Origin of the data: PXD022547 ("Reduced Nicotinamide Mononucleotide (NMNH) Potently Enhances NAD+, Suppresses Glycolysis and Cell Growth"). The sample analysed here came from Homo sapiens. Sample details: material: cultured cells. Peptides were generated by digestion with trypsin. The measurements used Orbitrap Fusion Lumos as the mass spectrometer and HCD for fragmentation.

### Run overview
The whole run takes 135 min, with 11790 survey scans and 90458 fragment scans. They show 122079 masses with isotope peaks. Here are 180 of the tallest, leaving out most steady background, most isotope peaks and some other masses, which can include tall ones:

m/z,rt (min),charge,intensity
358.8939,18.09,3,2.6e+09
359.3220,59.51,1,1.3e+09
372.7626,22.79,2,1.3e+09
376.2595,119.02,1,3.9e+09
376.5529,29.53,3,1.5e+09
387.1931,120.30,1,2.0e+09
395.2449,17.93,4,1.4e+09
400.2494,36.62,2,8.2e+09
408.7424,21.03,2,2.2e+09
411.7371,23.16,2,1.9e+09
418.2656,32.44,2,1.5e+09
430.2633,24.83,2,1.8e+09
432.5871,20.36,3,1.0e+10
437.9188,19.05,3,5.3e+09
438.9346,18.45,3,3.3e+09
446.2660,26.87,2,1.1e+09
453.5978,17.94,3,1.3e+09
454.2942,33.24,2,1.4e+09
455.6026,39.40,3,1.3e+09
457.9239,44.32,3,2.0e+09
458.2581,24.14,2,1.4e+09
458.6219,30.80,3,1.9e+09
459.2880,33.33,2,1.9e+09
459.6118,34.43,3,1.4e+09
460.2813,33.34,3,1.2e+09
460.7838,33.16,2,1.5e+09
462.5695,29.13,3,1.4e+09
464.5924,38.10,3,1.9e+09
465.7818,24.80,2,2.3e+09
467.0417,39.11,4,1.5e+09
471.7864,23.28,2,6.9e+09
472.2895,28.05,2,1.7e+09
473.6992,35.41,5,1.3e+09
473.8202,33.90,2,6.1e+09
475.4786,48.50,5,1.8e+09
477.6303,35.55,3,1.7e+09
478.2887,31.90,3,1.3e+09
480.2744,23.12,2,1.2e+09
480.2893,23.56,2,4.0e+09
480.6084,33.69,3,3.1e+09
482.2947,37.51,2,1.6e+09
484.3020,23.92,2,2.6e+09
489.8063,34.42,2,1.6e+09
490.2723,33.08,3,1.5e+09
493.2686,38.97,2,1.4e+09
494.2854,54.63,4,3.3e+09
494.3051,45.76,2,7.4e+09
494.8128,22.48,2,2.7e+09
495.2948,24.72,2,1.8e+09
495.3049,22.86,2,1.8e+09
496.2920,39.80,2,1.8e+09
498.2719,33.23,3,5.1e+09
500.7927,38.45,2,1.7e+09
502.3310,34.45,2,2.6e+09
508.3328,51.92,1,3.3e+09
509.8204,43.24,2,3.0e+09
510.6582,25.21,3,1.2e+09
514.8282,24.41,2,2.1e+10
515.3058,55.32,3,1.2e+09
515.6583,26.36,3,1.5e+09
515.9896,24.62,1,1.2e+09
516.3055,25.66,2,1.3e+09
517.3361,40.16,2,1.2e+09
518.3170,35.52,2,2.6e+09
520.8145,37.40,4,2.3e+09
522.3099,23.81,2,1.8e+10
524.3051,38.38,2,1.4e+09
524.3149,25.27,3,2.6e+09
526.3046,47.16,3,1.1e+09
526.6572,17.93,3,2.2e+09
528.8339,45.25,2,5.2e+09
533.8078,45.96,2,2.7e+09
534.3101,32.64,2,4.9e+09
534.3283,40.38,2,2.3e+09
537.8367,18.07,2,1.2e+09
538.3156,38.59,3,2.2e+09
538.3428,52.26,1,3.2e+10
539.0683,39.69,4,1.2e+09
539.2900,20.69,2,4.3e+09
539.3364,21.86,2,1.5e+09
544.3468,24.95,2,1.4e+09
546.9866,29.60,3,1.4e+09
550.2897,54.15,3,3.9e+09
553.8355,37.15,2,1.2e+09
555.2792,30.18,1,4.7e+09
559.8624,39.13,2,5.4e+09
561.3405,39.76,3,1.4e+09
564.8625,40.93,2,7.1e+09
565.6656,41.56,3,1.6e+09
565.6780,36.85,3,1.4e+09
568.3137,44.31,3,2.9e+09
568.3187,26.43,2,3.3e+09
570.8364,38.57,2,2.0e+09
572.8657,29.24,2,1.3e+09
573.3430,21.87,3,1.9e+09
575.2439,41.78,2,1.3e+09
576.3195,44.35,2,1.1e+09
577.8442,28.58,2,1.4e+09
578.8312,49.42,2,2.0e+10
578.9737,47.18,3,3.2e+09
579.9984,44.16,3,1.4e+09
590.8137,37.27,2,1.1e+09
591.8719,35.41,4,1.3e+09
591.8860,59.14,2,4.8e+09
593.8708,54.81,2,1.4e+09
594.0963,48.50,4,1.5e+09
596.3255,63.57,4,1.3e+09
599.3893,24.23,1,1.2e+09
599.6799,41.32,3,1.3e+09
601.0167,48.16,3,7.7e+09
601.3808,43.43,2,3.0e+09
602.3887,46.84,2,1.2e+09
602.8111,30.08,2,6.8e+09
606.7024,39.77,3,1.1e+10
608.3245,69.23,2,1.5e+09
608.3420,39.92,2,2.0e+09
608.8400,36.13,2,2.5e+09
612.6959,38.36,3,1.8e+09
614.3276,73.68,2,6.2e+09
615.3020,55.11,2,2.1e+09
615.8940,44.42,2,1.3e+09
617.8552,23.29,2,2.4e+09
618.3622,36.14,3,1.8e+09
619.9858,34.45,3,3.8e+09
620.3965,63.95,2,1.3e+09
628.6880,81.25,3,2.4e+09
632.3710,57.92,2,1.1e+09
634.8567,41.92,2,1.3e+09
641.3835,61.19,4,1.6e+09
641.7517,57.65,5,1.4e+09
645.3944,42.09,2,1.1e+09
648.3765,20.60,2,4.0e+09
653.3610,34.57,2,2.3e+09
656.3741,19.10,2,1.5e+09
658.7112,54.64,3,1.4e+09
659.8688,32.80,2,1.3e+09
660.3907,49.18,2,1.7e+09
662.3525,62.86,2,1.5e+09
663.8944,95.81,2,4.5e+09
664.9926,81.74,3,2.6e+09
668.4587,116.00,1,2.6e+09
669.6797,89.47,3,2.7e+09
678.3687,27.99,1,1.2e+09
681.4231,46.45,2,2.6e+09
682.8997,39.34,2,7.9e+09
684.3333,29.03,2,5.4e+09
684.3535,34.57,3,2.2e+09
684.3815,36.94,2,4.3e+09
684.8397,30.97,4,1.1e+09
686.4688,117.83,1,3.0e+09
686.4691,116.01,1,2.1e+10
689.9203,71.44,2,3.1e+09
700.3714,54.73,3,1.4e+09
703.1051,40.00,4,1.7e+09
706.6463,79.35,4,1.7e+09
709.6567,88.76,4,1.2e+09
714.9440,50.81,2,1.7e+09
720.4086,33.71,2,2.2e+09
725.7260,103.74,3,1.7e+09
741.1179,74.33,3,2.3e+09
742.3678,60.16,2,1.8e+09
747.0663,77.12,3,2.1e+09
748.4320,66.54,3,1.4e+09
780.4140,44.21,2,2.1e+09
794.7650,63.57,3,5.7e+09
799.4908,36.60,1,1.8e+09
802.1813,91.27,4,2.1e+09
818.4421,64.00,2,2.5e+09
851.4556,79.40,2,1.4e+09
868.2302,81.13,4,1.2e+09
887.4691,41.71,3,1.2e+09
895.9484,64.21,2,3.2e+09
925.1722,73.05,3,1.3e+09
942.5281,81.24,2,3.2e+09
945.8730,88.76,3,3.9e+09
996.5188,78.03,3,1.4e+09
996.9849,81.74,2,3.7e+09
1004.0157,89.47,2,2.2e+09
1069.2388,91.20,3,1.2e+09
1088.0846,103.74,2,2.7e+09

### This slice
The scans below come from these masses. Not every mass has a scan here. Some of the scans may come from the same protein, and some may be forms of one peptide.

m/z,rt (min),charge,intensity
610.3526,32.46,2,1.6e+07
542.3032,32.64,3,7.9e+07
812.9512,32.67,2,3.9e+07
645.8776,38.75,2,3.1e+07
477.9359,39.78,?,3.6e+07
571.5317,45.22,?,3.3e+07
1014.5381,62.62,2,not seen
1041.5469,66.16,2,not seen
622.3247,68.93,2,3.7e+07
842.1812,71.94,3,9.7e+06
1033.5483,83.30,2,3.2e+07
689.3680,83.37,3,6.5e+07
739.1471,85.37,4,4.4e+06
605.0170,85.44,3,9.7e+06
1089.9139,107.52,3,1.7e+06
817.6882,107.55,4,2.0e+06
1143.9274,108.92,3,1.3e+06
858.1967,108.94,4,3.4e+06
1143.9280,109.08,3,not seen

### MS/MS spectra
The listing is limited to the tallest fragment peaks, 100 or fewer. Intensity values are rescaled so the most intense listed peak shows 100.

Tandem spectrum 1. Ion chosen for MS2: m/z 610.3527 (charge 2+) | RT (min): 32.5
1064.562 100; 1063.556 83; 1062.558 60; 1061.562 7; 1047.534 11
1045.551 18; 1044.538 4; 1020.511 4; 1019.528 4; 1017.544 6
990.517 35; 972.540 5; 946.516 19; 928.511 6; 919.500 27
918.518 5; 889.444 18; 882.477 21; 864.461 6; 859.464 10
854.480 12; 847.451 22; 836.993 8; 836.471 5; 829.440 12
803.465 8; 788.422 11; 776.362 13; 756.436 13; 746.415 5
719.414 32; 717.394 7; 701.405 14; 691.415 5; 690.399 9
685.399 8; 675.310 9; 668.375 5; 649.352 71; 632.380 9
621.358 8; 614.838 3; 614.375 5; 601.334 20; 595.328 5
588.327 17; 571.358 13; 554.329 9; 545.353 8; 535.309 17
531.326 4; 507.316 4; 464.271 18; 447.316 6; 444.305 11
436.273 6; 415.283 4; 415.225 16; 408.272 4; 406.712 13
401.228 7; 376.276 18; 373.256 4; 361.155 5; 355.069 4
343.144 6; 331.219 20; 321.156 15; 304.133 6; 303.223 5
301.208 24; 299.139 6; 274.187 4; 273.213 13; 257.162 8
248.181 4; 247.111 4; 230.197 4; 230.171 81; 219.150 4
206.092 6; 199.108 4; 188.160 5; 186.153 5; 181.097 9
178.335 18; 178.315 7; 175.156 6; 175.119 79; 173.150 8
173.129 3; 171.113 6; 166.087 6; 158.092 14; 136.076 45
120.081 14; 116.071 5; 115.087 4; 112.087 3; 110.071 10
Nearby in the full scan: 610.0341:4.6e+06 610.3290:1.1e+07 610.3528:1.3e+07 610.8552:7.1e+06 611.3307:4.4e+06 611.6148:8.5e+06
Interpretation: (+229.16)-AYANPTVVR [0.99]
From: F-box only protein 11 (FBXO11, Q86XK2)
Identified fragments: 175.119 y(1), 274.187 y(2), 373.256 y(3), 571.358 y(5), 685.399 y(6), 756.436 y(7), 919.500 y(8), 301.208 b(1), 464.271 b(2), 535.309 b(3), 649.352 b(4), 847.451 b(6), 946.516 b(7), 158.092 y(1)-NH3, 257.162 y(2)-NH3, 554.329 y(5)-NH3, 668.375 y(6)-NH3, 829.440 b(6)-H2O, 928.511 b(7)-H2O, 273.213 a(1), 436.273 a(2), 507.316 a(3), 621.358 a(4), 112.087 immonium R-NH3, 136.076 immonium Y, 230.171 intact tag
Another precursor seems to contribute: (+229.16)-TITSSYYR (2+, m/z 610.33): 444.305 b(2), 545.353 b(3), 632.380 b(4), 675.310 y(5), 719.414 b(5), 776.362 y(6), 882.477 b(6), 889.444 y(7)

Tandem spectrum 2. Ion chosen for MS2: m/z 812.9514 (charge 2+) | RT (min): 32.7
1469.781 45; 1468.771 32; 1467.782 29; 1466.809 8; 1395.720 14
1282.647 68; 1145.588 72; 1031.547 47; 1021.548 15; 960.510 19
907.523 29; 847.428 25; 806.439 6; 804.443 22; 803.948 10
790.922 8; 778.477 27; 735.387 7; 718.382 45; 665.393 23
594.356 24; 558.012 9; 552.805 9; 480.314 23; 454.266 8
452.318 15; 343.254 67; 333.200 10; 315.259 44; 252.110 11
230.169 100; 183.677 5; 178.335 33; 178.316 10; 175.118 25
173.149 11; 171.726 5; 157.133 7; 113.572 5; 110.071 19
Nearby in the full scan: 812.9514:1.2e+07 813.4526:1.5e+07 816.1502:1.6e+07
Interpretation: (+229.16)-LHNAIEGGTQLSR [0.99]
From: H/ACA ribonucleoprotein complex subunit DKC1 (DKC1, O60832)
Identified fragments: 175.118 y(1), 718.382 y(7), 847.428 y(8), 960.510 y(9), 1031.547 y(10), 1145.588 y(11), 1282.647 y(12), 343.254 b(1), 480.314 b(2), 594.356 b(3), 665.393 b(4), 778.477 b(5), 907.523 b(6), 454.266 b(6)^2+, 552.805 b(9)-H2O^2+, 315.259 a(1), 452.318 a(2), 803.948 parent-H2O^2+, 804.443 parent-NH3^2+, 252.110 int. HN, 110.071 immonium H, 230.169 intact tag

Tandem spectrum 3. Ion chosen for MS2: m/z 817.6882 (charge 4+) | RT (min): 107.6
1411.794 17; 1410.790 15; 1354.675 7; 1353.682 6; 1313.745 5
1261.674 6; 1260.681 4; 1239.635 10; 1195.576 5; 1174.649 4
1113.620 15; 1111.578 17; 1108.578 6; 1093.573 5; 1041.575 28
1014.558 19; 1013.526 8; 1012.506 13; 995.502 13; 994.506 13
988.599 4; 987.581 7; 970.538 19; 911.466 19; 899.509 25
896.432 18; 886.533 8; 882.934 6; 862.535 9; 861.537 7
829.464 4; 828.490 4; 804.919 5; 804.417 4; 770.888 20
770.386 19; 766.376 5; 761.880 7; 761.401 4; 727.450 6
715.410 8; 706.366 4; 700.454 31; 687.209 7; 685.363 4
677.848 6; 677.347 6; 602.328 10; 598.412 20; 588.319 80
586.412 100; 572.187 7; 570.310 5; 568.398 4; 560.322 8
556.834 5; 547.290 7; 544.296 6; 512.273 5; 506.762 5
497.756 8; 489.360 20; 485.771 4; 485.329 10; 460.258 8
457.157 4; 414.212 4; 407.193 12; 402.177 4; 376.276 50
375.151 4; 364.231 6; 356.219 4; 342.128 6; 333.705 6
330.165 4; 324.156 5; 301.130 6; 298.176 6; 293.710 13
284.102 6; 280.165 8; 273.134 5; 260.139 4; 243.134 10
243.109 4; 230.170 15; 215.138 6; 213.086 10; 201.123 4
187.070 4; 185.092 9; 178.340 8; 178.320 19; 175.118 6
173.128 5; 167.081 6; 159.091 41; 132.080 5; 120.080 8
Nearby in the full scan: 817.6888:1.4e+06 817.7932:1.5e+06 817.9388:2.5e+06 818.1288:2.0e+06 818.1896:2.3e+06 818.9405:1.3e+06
Interpretation: (+229.16)-ETQPPETVQNWIELLSGETWNPLK(+229.16) [0.99]
From: Golgi phosphoprotein 3 (GOLPH3, Q9H4A6)
Identified fragments: 376.276 y(1), 489.360 y(2), 586.412 y(3), 293.710 y(3)^2+, 700.454 y(4), 886.533 y(5), 987.581 y(6), 1260.681 y(9), 460.258 b(2), 588.319 b(3), 911.466 b(6), 1012.506 b(7), 1111.578 b(8), 1239.635 b(9), 1353.682 b(10), 568.398 y(3)-H2O, 570.310 b(3)-H2O, 994.506 b(7)-H2O, 1093.573 b(8)-H2O, 560.322 a(3), 173.128 int. TV-CO, 187.070 int. GE, 201.123 int. TV, 215.138 int. IE-CO, 243.109 int. QN, 243.134 int. IE, 273.134 int. NW-CO, 301.130 int. NW, 324.156 int. PPE, 330.165 int. ETV, 356.219 int. IEL, 375.151 int. SGET, 402.177 int. TWN, 414.212 int. NWI, 159.091 immonium W, 230.170 intact tag, 995.502 b(7)-H2O 13C, 1261.674 y(9) 13C, 1354.675 b(10) 13C
Another precursor seems to contribute: (+229.16)-LAALEGDAAPSLVDALLEQVAR (3+, m/z 817.79): 175.118 y(1), 485.329 b(3), 598.412 b(4), 602.328 y(5), 715.410 y(6), 727.450 b(5), 828.490 y(7), 970.538 b(8), 1014.558 y(9), 1041.575 b(9), 1113.620 y(10), 1313.745 y(12), 1410.790 y(13)

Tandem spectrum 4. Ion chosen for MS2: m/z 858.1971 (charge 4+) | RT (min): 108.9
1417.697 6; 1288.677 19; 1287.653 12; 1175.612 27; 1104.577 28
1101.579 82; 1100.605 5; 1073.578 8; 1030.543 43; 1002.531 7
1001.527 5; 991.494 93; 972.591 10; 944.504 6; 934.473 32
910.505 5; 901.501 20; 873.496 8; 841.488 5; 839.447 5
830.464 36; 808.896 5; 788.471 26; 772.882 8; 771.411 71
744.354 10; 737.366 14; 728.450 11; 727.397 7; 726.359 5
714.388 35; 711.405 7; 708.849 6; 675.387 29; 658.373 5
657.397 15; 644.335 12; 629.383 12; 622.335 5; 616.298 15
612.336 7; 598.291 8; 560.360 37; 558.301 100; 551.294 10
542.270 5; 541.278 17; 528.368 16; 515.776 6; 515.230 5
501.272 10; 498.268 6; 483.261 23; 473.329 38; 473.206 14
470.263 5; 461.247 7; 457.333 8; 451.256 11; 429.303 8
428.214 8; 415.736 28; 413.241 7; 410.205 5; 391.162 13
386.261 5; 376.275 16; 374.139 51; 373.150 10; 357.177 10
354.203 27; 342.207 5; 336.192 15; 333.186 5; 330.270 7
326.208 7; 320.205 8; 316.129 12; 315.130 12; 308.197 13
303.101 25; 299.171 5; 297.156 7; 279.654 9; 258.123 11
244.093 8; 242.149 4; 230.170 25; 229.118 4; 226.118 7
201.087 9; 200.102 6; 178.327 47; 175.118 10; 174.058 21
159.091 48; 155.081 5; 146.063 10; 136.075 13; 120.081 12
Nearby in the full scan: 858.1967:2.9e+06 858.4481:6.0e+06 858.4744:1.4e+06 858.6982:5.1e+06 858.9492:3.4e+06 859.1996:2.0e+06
Interpretation: (+42.01)-MEAVK(+229.16)AEAWEGAAVAQDLLALGYGGVPGAASR [0.99]
From: Protein FAM98C (FAM98C, Q17RN3)
Identified fragments: 175.118 y(1), 333.186 y(3), 461.247 y(5), 558.301 y(6), 279.654 y(6)^2+, 714.388 y(8), 771.411 y(9), 934.473 y(10), 991.494 y(11), 1104.577 y(12), 1175.612 y(13), 174.058 b(1), 303.101 b(2), 374.139 b(3), 473.206 b(4), 830.464 b(5), 415.736 b(5)^2+, 901.501 b(6), 451.256 b(6)^2+, 1030.543 b(7), 515.776 b(7)^2+, 1101.579 b(8), 551.294 b(8)^2+, 1287.653 b(9), 644.335 b(9)^2+, 708.849 b(10)^2+, 737.366 b(11)^2+, 772.882 b(12)^2+, 541.278 y(6)-NH3, 146.063 a(1), 1073.578 a(8), 155.081 int. PG, 200.102 int. AQ, 201.087 int. EA, 226.118 int. PGA, 229.118 int. DL, 242.149 int. AAV, 244.093 int. QD, 258.123 int. AW, 297.156 int. PGAA, 299.171 int. VAQ, 315.130 int. AQD, 316.129 int. WE, 357.177 int. QDL, 373.150 int. WEG, 413.241 int. DLLA, 428.214 int. AQDL, 429.303 int. K(+229.16)A, 457.333 int. VK(+229.16), 470.263 int. QDLL, 528.368 int. AVK(+229.16), 629.383 int. K(+229.16)AEA, 136.075 immonium Y, 159.091 immonium W, 230.170 intact tag

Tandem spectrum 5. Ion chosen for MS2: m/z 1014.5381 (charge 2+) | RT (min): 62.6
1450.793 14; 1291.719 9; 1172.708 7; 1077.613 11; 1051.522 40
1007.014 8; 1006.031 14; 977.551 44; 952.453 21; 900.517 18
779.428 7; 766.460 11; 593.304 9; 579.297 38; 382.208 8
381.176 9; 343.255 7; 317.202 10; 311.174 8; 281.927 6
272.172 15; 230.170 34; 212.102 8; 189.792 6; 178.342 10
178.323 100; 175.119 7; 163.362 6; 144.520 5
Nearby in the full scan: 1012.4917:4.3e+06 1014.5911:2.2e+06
Interpretation: (+229.16)-SFDSASQVPNPAAAAIPR [0.90]
From: Cytospin-A (SPECC1L, Q69YQ0)
Identified fragments: 175.119 y(1), 272.172 y(2), 766.460 y(8), 977.551 y(10), 1291.719 y(13), 317.202 b(1), 579.297 b(3), 952.453 b(7), 1051.522 b(8), 1006.031 parent-NH3^2+, 212.102 int. PN, 382.208 int. PAAAA, 230.170 intact tag

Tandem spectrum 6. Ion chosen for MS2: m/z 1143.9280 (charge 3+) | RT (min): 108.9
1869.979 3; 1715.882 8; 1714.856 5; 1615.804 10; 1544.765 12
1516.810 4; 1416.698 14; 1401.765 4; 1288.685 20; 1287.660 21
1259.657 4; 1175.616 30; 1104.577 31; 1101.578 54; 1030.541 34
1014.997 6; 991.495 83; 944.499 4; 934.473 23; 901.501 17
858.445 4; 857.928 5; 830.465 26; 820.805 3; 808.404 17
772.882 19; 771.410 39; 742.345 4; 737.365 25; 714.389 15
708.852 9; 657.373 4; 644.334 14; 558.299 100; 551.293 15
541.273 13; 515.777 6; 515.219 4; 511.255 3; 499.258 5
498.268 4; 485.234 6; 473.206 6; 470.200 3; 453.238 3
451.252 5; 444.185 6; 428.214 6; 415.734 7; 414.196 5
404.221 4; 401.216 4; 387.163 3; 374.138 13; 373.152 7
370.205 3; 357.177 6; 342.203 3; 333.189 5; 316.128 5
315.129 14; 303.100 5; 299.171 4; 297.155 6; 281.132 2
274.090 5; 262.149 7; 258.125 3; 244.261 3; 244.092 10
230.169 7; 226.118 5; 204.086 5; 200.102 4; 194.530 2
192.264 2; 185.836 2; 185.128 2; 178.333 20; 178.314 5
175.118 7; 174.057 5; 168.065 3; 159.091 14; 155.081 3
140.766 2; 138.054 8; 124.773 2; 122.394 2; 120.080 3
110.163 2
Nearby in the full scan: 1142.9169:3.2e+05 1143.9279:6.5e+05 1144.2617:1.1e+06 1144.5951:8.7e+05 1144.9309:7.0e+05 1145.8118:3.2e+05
The same neutral mass as scan 4, in a different charge state and at about the same time. Shared peaks include scan 4's y(3), y(6), y(8), y(9), y(10), y(11), y(12) and y(13).
Interpretation: (+42.01)-MEAVK(+229.16)AEAWEGAAVAQDLLALGYGGVPGAASR [0.99]
From: Protein FAM98C (FAM98C, Q17RN3)
Identified fragments: 175.118 y(1), 262.149 y(2), 333.189 y(3), 404.221 y(4), 558.299 y(6), 657.373 y(7), 714.389 y(8), 771.410 y(9), 934.473 y(10), 991.495 y(11), 1104.577 y(12), 1175.616 y(13), 1288.685 y(14), 1516.810 y(16), 858.445 y(18)^2+, 174.057 b(1), 303.100 b(2), 374.138 b(3), 473.206 b(4), 830.465 b(5), 415.734 b(5)^2+, 901.501 b(6), 451.252 b(6)^2+, 1030.541 b(7), 515.777 b(7)^2+, 1101.578 b(8), 551.293 b(8)^2+, 1287.660 b(9), 644.334 b(9)^2+, 1416.698 b(10), 708.852 b(10)^2+, 737.365 b(11)^2+, 1544.765 b(12), 772.882 b(12)^2+, 1615.804 b(13), 808.404 b(13)^2+, 1714.856 b(14), 857.928 b(14)^2+, 1014.997 b(17)^2+, 541.273 y(6)-NH3, 1259.657 a(9), 155.081 int. PG, 185.128 int. LA, 200.102 int. AQ, 226.118 int. PGA, 244.092 int. QD, 258.125 int. AW, 297.155 int. PGAA, 299.171 int. VAQ, 315.129 int. AQD, 316.128 int. WE, 342.203 int. DLL, 357.177 int. QDL, 370.205 int. AVAQ, 373.152 int. WEG, 387.163 int. EAW, 414.196 int. VAQD, 428.214 int. AQDL, 444.185 int. AWEG, 159.091 immonium W, 230.169 intact tag

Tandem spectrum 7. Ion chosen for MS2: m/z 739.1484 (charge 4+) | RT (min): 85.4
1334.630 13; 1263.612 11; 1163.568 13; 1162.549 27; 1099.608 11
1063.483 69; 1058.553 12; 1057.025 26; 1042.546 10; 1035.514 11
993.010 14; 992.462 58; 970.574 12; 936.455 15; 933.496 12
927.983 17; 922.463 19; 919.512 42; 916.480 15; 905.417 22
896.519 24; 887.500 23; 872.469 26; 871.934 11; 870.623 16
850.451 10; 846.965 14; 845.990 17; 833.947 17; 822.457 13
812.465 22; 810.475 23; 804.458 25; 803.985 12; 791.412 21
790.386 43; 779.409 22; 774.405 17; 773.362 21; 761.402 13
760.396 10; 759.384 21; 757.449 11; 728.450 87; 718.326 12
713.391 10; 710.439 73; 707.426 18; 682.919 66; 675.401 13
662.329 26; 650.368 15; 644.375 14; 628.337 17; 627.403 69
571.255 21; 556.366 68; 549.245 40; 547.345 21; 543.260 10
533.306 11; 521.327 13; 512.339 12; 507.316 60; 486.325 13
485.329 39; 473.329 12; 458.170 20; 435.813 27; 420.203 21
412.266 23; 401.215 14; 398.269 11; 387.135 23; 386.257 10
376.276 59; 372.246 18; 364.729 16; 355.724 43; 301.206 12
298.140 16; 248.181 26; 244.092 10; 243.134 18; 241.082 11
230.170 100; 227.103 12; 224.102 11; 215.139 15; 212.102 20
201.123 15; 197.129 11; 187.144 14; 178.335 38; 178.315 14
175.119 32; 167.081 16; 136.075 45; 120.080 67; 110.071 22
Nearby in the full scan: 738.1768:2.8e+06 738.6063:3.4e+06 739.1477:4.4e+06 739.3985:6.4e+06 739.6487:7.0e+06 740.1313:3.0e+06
Interpretation: (+229.16)-AALAATLEEYK(+229.16)ATVASDQIEMNR [0.99]
From: Cytospin-A (SPECC1L, Q69YQ0)
Identified fragments: 175.119 y(1), 420.203 y(3), 549.245 y(4), 662.329 y(5), 790.386 y(6), 905.417 y(7), 1063.483 y(9), 1162.549 y(10), 1263.612 y(11), 1334.630 y(12), 927.983 y(14)^2+, 1057.025 y(16)^2+, 301.206 b(1), 372.246 b(2), 485.329 b(3), 556.366 b(4), 627.403 b(5), 728.450 b(6), 970.574 b(8), 1099.608 b(9), 810.475 b(11)^2+, 845.990 b(12)^2+, 896.519 b(13)^2+, 773.362 y(6)-NH3, 710.439 b(6)-H2O, 887.500 b(13)-H2O^2+, 650.368 int. EYK(+229.16), 779.409 int. EEYK(+229.16), 136.075 immonium Y, 230.170 intact tag

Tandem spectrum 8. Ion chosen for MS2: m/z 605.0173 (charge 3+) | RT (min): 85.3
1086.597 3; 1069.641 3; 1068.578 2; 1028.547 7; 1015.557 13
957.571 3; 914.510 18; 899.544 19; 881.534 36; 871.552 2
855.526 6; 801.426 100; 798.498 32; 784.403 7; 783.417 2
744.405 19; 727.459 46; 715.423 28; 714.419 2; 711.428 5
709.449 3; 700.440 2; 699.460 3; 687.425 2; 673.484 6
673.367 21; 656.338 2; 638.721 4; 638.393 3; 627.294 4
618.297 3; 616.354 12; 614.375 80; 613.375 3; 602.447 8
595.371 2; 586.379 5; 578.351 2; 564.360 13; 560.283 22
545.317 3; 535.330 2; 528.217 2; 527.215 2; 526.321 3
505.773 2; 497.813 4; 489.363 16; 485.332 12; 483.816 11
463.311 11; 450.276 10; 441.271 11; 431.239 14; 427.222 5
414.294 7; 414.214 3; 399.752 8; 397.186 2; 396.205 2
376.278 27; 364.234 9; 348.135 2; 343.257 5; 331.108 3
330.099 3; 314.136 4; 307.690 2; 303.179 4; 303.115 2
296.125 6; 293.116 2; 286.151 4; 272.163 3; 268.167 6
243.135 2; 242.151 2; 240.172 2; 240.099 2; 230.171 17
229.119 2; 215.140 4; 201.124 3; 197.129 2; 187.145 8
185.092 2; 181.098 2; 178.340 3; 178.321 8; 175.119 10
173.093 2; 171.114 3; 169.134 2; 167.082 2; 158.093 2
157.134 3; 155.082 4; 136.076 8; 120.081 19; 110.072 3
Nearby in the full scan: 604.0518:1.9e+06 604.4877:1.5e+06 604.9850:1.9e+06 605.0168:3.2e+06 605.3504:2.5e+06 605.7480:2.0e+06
Interpretation: (+229.16)-LAAELATLGALEQQR [0.99]
From: Protein FAM98C (FAM98C, Q17RN3)
Identified fragments: 175.119 y(1), 303.179 y(2), 431.239 y(3), 560.283 y(4), 673.367 y(5), 744.405 y(6), 801.426 y(7), 914.510 y(8), 1015.557 y(9), 1086.597 y(10), 343.257 b(1), 414.294 b(2), 485.332 b(3), 614.375 b(4), 727.459 b(5), 798.498 b(6), 899.544 b(7), 158.093 y(1)-NH3, 286.151 y(2)-NH3, 414.214 y(3)-NH3, 656.338 y(5)-NH3, 783.417 y(7)-H2O, 784.403 y(7)-NH3, 1068.578 y(10)-H2O, 709.449 b(5)-H2O, 881.534 b(7)-H2O, 586.379 a(4), 699.460 a(5), 871.552 a(7), 155.082 int. AT-H2O, 171.114 int. LG, 173.093 int. AT, 187.145 int. TL-CO, 197.129 int. TL-H2O, 215.140 int. TL, 242.151 int. LGA, 243.135 int. EL, 272.163 int. TLG, 230.171 intact tag

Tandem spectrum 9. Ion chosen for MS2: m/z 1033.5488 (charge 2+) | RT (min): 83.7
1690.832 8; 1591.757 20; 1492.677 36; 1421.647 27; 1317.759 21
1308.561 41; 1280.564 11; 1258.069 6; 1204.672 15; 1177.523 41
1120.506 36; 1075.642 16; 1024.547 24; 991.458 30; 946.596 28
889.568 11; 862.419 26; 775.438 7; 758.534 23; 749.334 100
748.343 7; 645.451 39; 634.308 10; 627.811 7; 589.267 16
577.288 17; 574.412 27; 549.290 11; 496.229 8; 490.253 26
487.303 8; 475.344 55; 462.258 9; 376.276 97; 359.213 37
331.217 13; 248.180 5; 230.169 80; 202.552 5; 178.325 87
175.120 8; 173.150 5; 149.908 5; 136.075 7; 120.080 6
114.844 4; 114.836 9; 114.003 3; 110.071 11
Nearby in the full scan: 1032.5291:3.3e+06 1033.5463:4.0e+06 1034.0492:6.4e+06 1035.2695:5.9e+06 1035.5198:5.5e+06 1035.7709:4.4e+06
Interpretation: (+229.16)-EMSGDLEEGMLAVVK(+229.16) [0.99]
From: Annexin A11 (ANXA11, P50995)
Identified fragments: 376.276 y(1), 475.344 y(2), 574.412 y(3), 645.451 y(4), 758.534 y(5), 889.568 y(6), 946.596 y(7), 1075.642 y(8), 1204.672 y(9), 1317.759 y(10), 359.213 b(1), 490.253 b(2), 577.288 b(3), 634.308 b(4), 749.334 b(5), 862.419 b(6), 991.458 b(7), 1120.506 b(8), 1177.523 b(9), 1308.561 b(10), 1421.647 b(11), 1492.677 b(12), 1591.757 b(13), 1690.832 b(14), 331.217 a(1), 462.258 a(2), 549.290 a(3), 1280.564 a(10), 1024.547 parent-H2O^2+, 230.169 intact tag

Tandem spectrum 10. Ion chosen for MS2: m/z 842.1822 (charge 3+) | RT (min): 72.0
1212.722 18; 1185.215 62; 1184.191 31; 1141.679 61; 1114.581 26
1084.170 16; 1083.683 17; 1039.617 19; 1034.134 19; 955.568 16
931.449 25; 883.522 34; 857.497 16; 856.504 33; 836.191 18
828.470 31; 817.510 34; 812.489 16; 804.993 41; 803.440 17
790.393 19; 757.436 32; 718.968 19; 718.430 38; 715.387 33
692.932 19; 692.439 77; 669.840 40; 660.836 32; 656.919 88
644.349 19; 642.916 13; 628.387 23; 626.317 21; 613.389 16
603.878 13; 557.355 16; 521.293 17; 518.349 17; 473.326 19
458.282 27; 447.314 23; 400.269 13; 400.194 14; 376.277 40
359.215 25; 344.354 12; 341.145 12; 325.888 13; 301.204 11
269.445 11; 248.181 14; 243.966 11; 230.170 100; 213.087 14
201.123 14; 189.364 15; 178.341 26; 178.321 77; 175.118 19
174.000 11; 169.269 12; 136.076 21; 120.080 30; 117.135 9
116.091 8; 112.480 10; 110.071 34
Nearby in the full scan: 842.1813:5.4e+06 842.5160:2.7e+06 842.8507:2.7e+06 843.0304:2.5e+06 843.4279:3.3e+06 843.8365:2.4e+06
Interpretation: (+229.16)-EVVAEVVK(+229.16)APQVVAEAAK(+229.16) [0.99]
From: H/ACA ribonucleoprotein complex subunit DKC1 (DKC1, O60832)
Identified fragments: 376.277 y(1), 447.314 y(2), 518.349 y(3), 718.430 y(5), 817.510 y(6), 1141.679 y(9), 1212.722 y(10), 1034.134 y(16)^2+, 1083.683 y(17)^2+, 359.215 b(1), 458.282 b(2), 557.355 b(3), 628.387 b(4), 757.436 b(5), 856.504 b(6), 955.568 b(7), 656.919 b(8)^2+, 692.439 b(9)^2+, 804.993 b(11)^2+, 1039.617 b(16)^2+, 836.191 parent-H2O^3+, 230.170 intact tag

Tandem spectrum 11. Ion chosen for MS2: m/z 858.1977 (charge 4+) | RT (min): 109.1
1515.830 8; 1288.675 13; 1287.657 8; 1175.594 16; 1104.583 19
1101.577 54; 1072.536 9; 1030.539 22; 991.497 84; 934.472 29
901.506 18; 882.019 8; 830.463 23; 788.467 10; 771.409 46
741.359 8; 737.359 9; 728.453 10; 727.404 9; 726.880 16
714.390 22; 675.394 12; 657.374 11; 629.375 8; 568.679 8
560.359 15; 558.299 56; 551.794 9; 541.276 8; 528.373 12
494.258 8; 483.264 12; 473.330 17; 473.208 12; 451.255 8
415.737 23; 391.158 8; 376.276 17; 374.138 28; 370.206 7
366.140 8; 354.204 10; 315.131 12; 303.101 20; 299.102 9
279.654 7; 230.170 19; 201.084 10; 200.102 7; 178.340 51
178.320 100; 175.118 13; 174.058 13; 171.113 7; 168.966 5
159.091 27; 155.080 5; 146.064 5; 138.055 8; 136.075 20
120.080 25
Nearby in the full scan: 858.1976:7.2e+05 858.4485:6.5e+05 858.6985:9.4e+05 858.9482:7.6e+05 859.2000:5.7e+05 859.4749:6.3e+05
Same neutral mass as scan 6, at another charge and at about the same time. The peaks in common include scan 6's y(1), y(6), y(7), y(8), y(9), y(10), y(11) and y(12).
Interpretation: (+42.01)-MEAVK(+229.16)AEAWEGAAVAQDLLALGYGGVPGAASR [0.99]
From: Protein FAM98C (FAM98C, Q17RN3)
Identified fragments: 175.118 y(1), 558.299 y(6), 279.654 y(6)^2+, 657.374 y(7), 714.390 y(8), 771.409 y(9), 934.472 y(10), 991.497 y(11), 1104.583 y(12), 174.058 b(1), 303.101 b(2), 374.138 b(3), 473.208 b(4), 830.463 b(5), 415.737 b(5)^2+, 901.506 b(6), 451.255 b(6)^2+, 1030.539 b(7), 1101.577 b(8), 1287.657 b(9), 737.359 b(11)^2+, 541.276 y(6)-NH3, 146.064 a(1), 155.080 int. PG, 171.113 int. AV, 200.102 int. AQ, 315.131 int. AQD, 370.206 int. AVAQ, 528.373 int. AVK(+229.16), 136.075 immonium Y, 159.091 immonium W, 230.170 intact tag

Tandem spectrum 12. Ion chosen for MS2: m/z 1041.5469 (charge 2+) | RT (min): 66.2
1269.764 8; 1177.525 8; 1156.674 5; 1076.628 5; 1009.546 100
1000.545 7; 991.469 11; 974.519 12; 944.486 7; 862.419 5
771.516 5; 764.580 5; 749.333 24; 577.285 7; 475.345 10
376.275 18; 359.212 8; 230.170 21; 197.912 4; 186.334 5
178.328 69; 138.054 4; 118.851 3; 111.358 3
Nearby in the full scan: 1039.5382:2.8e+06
Compared with scan 9, the neutral mass is about 16.00 Da heavier. Shared peaks include scan 9's b(1), b(3), b(5), b(6), b(7), b(9), y(1) and y(2).
Interpretation: (+229.16)-EMSGDLEEGM(+15.99)LAVVK(+229.16) [0.99]
From: Annexin A11 (ANXA11, P50995)
Identified fragments: 376.275 y(1), 475.345 y(2), 359.212 b(1), 577.285 b(3), 749.333 b(5), 862.419 b(6), 991.469 b(7), 1177.525 b(9), 1156.674 y(9)-CH4SO, 1269.764 y(10)-CH4SO, 1009.546 parent-CH4SO^2+, 230.170 intact tag

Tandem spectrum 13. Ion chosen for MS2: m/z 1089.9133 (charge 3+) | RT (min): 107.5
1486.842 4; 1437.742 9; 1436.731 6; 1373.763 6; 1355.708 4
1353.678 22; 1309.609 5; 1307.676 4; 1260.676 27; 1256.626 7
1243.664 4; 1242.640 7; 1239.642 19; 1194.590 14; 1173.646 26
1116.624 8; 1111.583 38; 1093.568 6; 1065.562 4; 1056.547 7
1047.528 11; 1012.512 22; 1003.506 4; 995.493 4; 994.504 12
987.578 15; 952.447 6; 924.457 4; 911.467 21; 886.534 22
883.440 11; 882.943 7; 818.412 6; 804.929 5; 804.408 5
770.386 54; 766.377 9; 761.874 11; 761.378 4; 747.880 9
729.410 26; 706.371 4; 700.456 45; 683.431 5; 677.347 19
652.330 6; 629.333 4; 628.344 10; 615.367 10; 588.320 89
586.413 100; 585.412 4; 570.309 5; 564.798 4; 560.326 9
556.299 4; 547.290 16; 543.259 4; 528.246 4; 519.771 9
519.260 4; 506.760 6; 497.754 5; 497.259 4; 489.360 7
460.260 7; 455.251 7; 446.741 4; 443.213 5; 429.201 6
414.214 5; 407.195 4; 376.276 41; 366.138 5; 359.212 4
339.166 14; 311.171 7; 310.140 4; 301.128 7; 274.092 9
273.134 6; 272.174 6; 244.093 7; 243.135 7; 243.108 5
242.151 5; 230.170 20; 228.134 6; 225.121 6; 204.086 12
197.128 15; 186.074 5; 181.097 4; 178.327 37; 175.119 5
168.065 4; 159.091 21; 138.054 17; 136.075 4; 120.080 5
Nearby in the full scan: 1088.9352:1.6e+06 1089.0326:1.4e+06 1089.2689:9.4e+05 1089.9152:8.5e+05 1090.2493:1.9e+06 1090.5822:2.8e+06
The same neutral mass as scan 3, in a different charge state and at about the same time. Shared peaks include scan 3's b(10), y(1), y(2), y(3), y(4), y(5), y(6) and y(9).
Interpretation: (+229.16)-ETQPPETVQNWIELLSGETWNPLK(+229.16) [0.99]
From: Golgi phosphoprotein 3 (GOLPH3, Q9H4A6)
Identified fragments: 376.276 y(1), 489.360 y(2), 586.413 y(3), 700.456 y(4), 886.534 y(5), 987.578 y(6), 1116.624 y(7), 1173.646 y(8), 1260.676 y(9), 1373.763 y(10), 1486.842 y(11), 1243.664 y(19)^2+, 359.212 b(1), 460.260 b(2), 588.320 b(3), 911.467 b(6), 1012.512 b(7), 1111.583 b(8), 1239.642 b(9), 1353.678 b(10), 683.431 y(4)-NH3, 570.309 b(3)-H2O, 994.504 b(7)-H2O, 995.493 b(7)-NH3, 1093.568 b(8)-H2O, 560.326 a(3), 225.121 int. IE-H2O, 228.134 int. VQ, 243.108 int. QN, 243.135 int. IE, 273.134 int. NW-CO, 301.128 int. NW, 414.214 int. NWI, 543.259 int. NWIE, 652.330 int. PPETVQ, 159.091 immonium W, 230.170 intact tag

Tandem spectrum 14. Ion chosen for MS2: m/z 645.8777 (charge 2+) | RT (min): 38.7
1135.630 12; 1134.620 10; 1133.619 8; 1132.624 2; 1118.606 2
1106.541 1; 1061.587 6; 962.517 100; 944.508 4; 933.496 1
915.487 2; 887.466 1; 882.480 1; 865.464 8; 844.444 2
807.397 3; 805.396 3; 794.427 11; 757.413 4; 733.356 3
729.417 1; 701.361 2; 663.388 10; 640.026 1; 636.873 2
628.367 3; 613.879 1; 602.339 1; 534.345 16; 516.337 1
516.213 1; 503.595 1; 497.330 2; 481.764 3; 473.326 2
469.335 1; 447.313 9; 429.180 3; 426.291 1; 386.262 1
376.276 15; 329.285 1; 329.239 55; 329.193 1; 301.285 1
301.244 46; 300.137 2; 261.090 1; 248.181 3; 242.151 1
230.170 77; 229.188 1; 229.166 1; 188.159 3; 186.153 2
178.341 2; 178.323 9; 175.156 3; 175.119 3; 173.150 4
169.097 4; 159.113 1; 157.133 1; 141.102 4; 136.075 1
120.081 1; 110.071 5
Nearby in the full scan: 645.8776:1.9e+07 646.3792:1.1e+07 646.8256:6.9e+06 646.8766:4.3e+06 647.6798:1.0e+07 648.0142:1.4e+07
Interpretation: (+229.16)-VPAMESAK(+229.16) [0.99]
From: Cytospin-A (SPECC1L, Q69YQ0)
Identified fragments: 376.276 y(1), 447.313 y(2), 534.345 y(3), 663.388 y(4), 794.427 y(5), 865.464 y(6), 962.517 y(7), 481.764 y(7)^2+, 329.239 b(1), 426.291 b(2), 497.330 b(3), 628.367 b(4), 757.413 b(5), 844.444 b(6), 915.487 b(7), 516.337 y(3)-H2O, 944.508 y(7)-H2O, 301.244 a(1), 469.335 a(3), 729.417 a(5), 636.873 parent-H2O^2+, 141.102 int. PA-CO, 169.097 int. PA, 261.090 int. ME, 300.137 int. PAM, 429.180 int. PAME, 516.213 int. PAMES, 230.170 intact tag

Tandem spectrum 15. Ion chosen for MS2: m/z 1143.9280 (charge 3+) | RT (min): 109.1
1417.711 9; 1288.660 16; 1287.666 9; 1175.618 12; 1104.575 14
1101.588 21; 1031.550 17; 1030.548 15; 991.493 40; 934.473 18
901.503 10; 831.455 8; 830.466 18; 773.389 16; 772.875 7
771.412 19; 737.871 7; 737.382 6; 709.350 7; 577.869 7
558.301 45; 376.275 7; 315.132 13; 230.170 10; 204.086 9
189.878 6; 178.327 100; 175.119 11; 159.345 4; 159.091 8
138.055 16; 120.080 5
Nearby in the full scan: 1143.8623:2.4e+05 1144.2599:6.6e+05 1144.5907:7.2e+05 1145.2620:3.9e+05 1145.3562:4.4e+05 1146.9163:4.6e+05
Same precursor as scan 6 and at about the same time. Shared peaks include scan 6's b(12)^2+, y(1), y(6), y(9), y(10), y(11), y(12) and y(13).
Interpretation: (+42.01)-MEAVK(+229.16)AEAWEGAAVAQDLLALGYGGVPGAASR [0.90]
From: Protein FAM98C (FAM98C, Q17RN3)
Identified fragments: 175.119 y(1), 558.301 y(6), 771.412 y(9), 934.473 y(10), 991.493 y(11), 1104.575 y(12), 1175.618 y(13), 830.466 b(5), 901.503 b(6), 1030.548 b(7), 1101.588 b(8), 1287.666 b(9), 772.875 b(12)^2+, 315.132 int. AQD, 159.091 immonium W, 230.170 intact tag, 1031.550 b(7) 13C

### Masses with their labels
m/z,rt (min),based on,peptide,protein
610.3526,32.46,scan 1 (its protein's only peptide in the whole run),(+229.16)-AYANPTVVR,FBXO11 (rests on one peptide)
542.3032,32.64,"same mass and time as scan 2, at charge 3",(+229.16)-LHNAIEGGTQLSR,DKC1
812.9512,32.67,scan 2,(+229.16)-LHNAIEGGTQLSR,DKC1
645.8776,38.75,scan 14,(+229.16)-VPAMESAK(+229.16),SPECC1L
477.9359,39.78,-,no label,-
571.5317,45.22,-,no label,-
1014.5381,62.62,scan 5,(+229.16)-SFDSASQVPNPAAAAIPR,SPECC1L
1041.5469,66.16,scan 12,(+229.16)-EMSGDLEEGM(+15.99)LAVVK(+229.16),ANXA11
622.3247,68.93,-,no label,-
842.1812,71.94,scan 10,(+229.16)-EVVAEVVK(+229.16)APQVVAEAAK(+229.16),DKC1
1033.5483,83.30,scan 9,(+229.16)-EMSGDLEEGMLAVVK(+229.16),ANXA11
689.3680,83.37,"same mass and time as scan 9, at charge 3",(+229.16)-EMSGDLEEGMLAVVK(+229.16),ANXA11
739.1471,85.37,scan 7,(+229.16)-AALAATLEEYK(+229.16)ATVASDQIEMNR,SPECC1L
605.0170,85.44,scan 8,(+229.16)-LAAELATLGALEQQR,FAM98C
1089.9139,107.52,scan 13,(+229.16)-ETQPPETVQNWIELLSGETWNPLK(+229.16),GOLPH3
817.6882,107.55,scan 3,(+229.16)-ETQPPETVQNWIELLSGETWNPLK(+229.16),GOLPH3
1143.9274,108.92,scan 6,(+42.01)-MEAVK(+229.16)AEAWEGAAVAQDLLALGYGGVPGAASR,FAM98C
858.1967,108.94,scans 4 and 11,(+42.01)-MEAVK(+229.16)AEAWEGAAVAQDLLALGYGGVPGAASR,FAM98C
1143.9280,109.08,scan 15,(+42.01)-MEAVK(+229.16)AEAWEGAAVAQDLLALGYGGVPGAASR,FAM98C

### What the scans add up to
- Scans 2 and 10: 2 peptides of H/ACA ribonucleoprotein complex subunit DKC1 (DKC1, O60832). These scans cover residues 159-171 and 426-443 of its 514 residues.
- Scans 4, 6, 8, 11 and 15: 2 peptides of Protein FAM98C (FAM98C, Q17RN3). These scans cover residues 1-32 and 46-60 of its 349 residues.
- Scans 5, 7 and 14: 3 peptides of Cytospin-A (SPECC1L, Q69YQ0). These scans cover residues 556-578, 847-864 and 932-939 of its 1117 residues.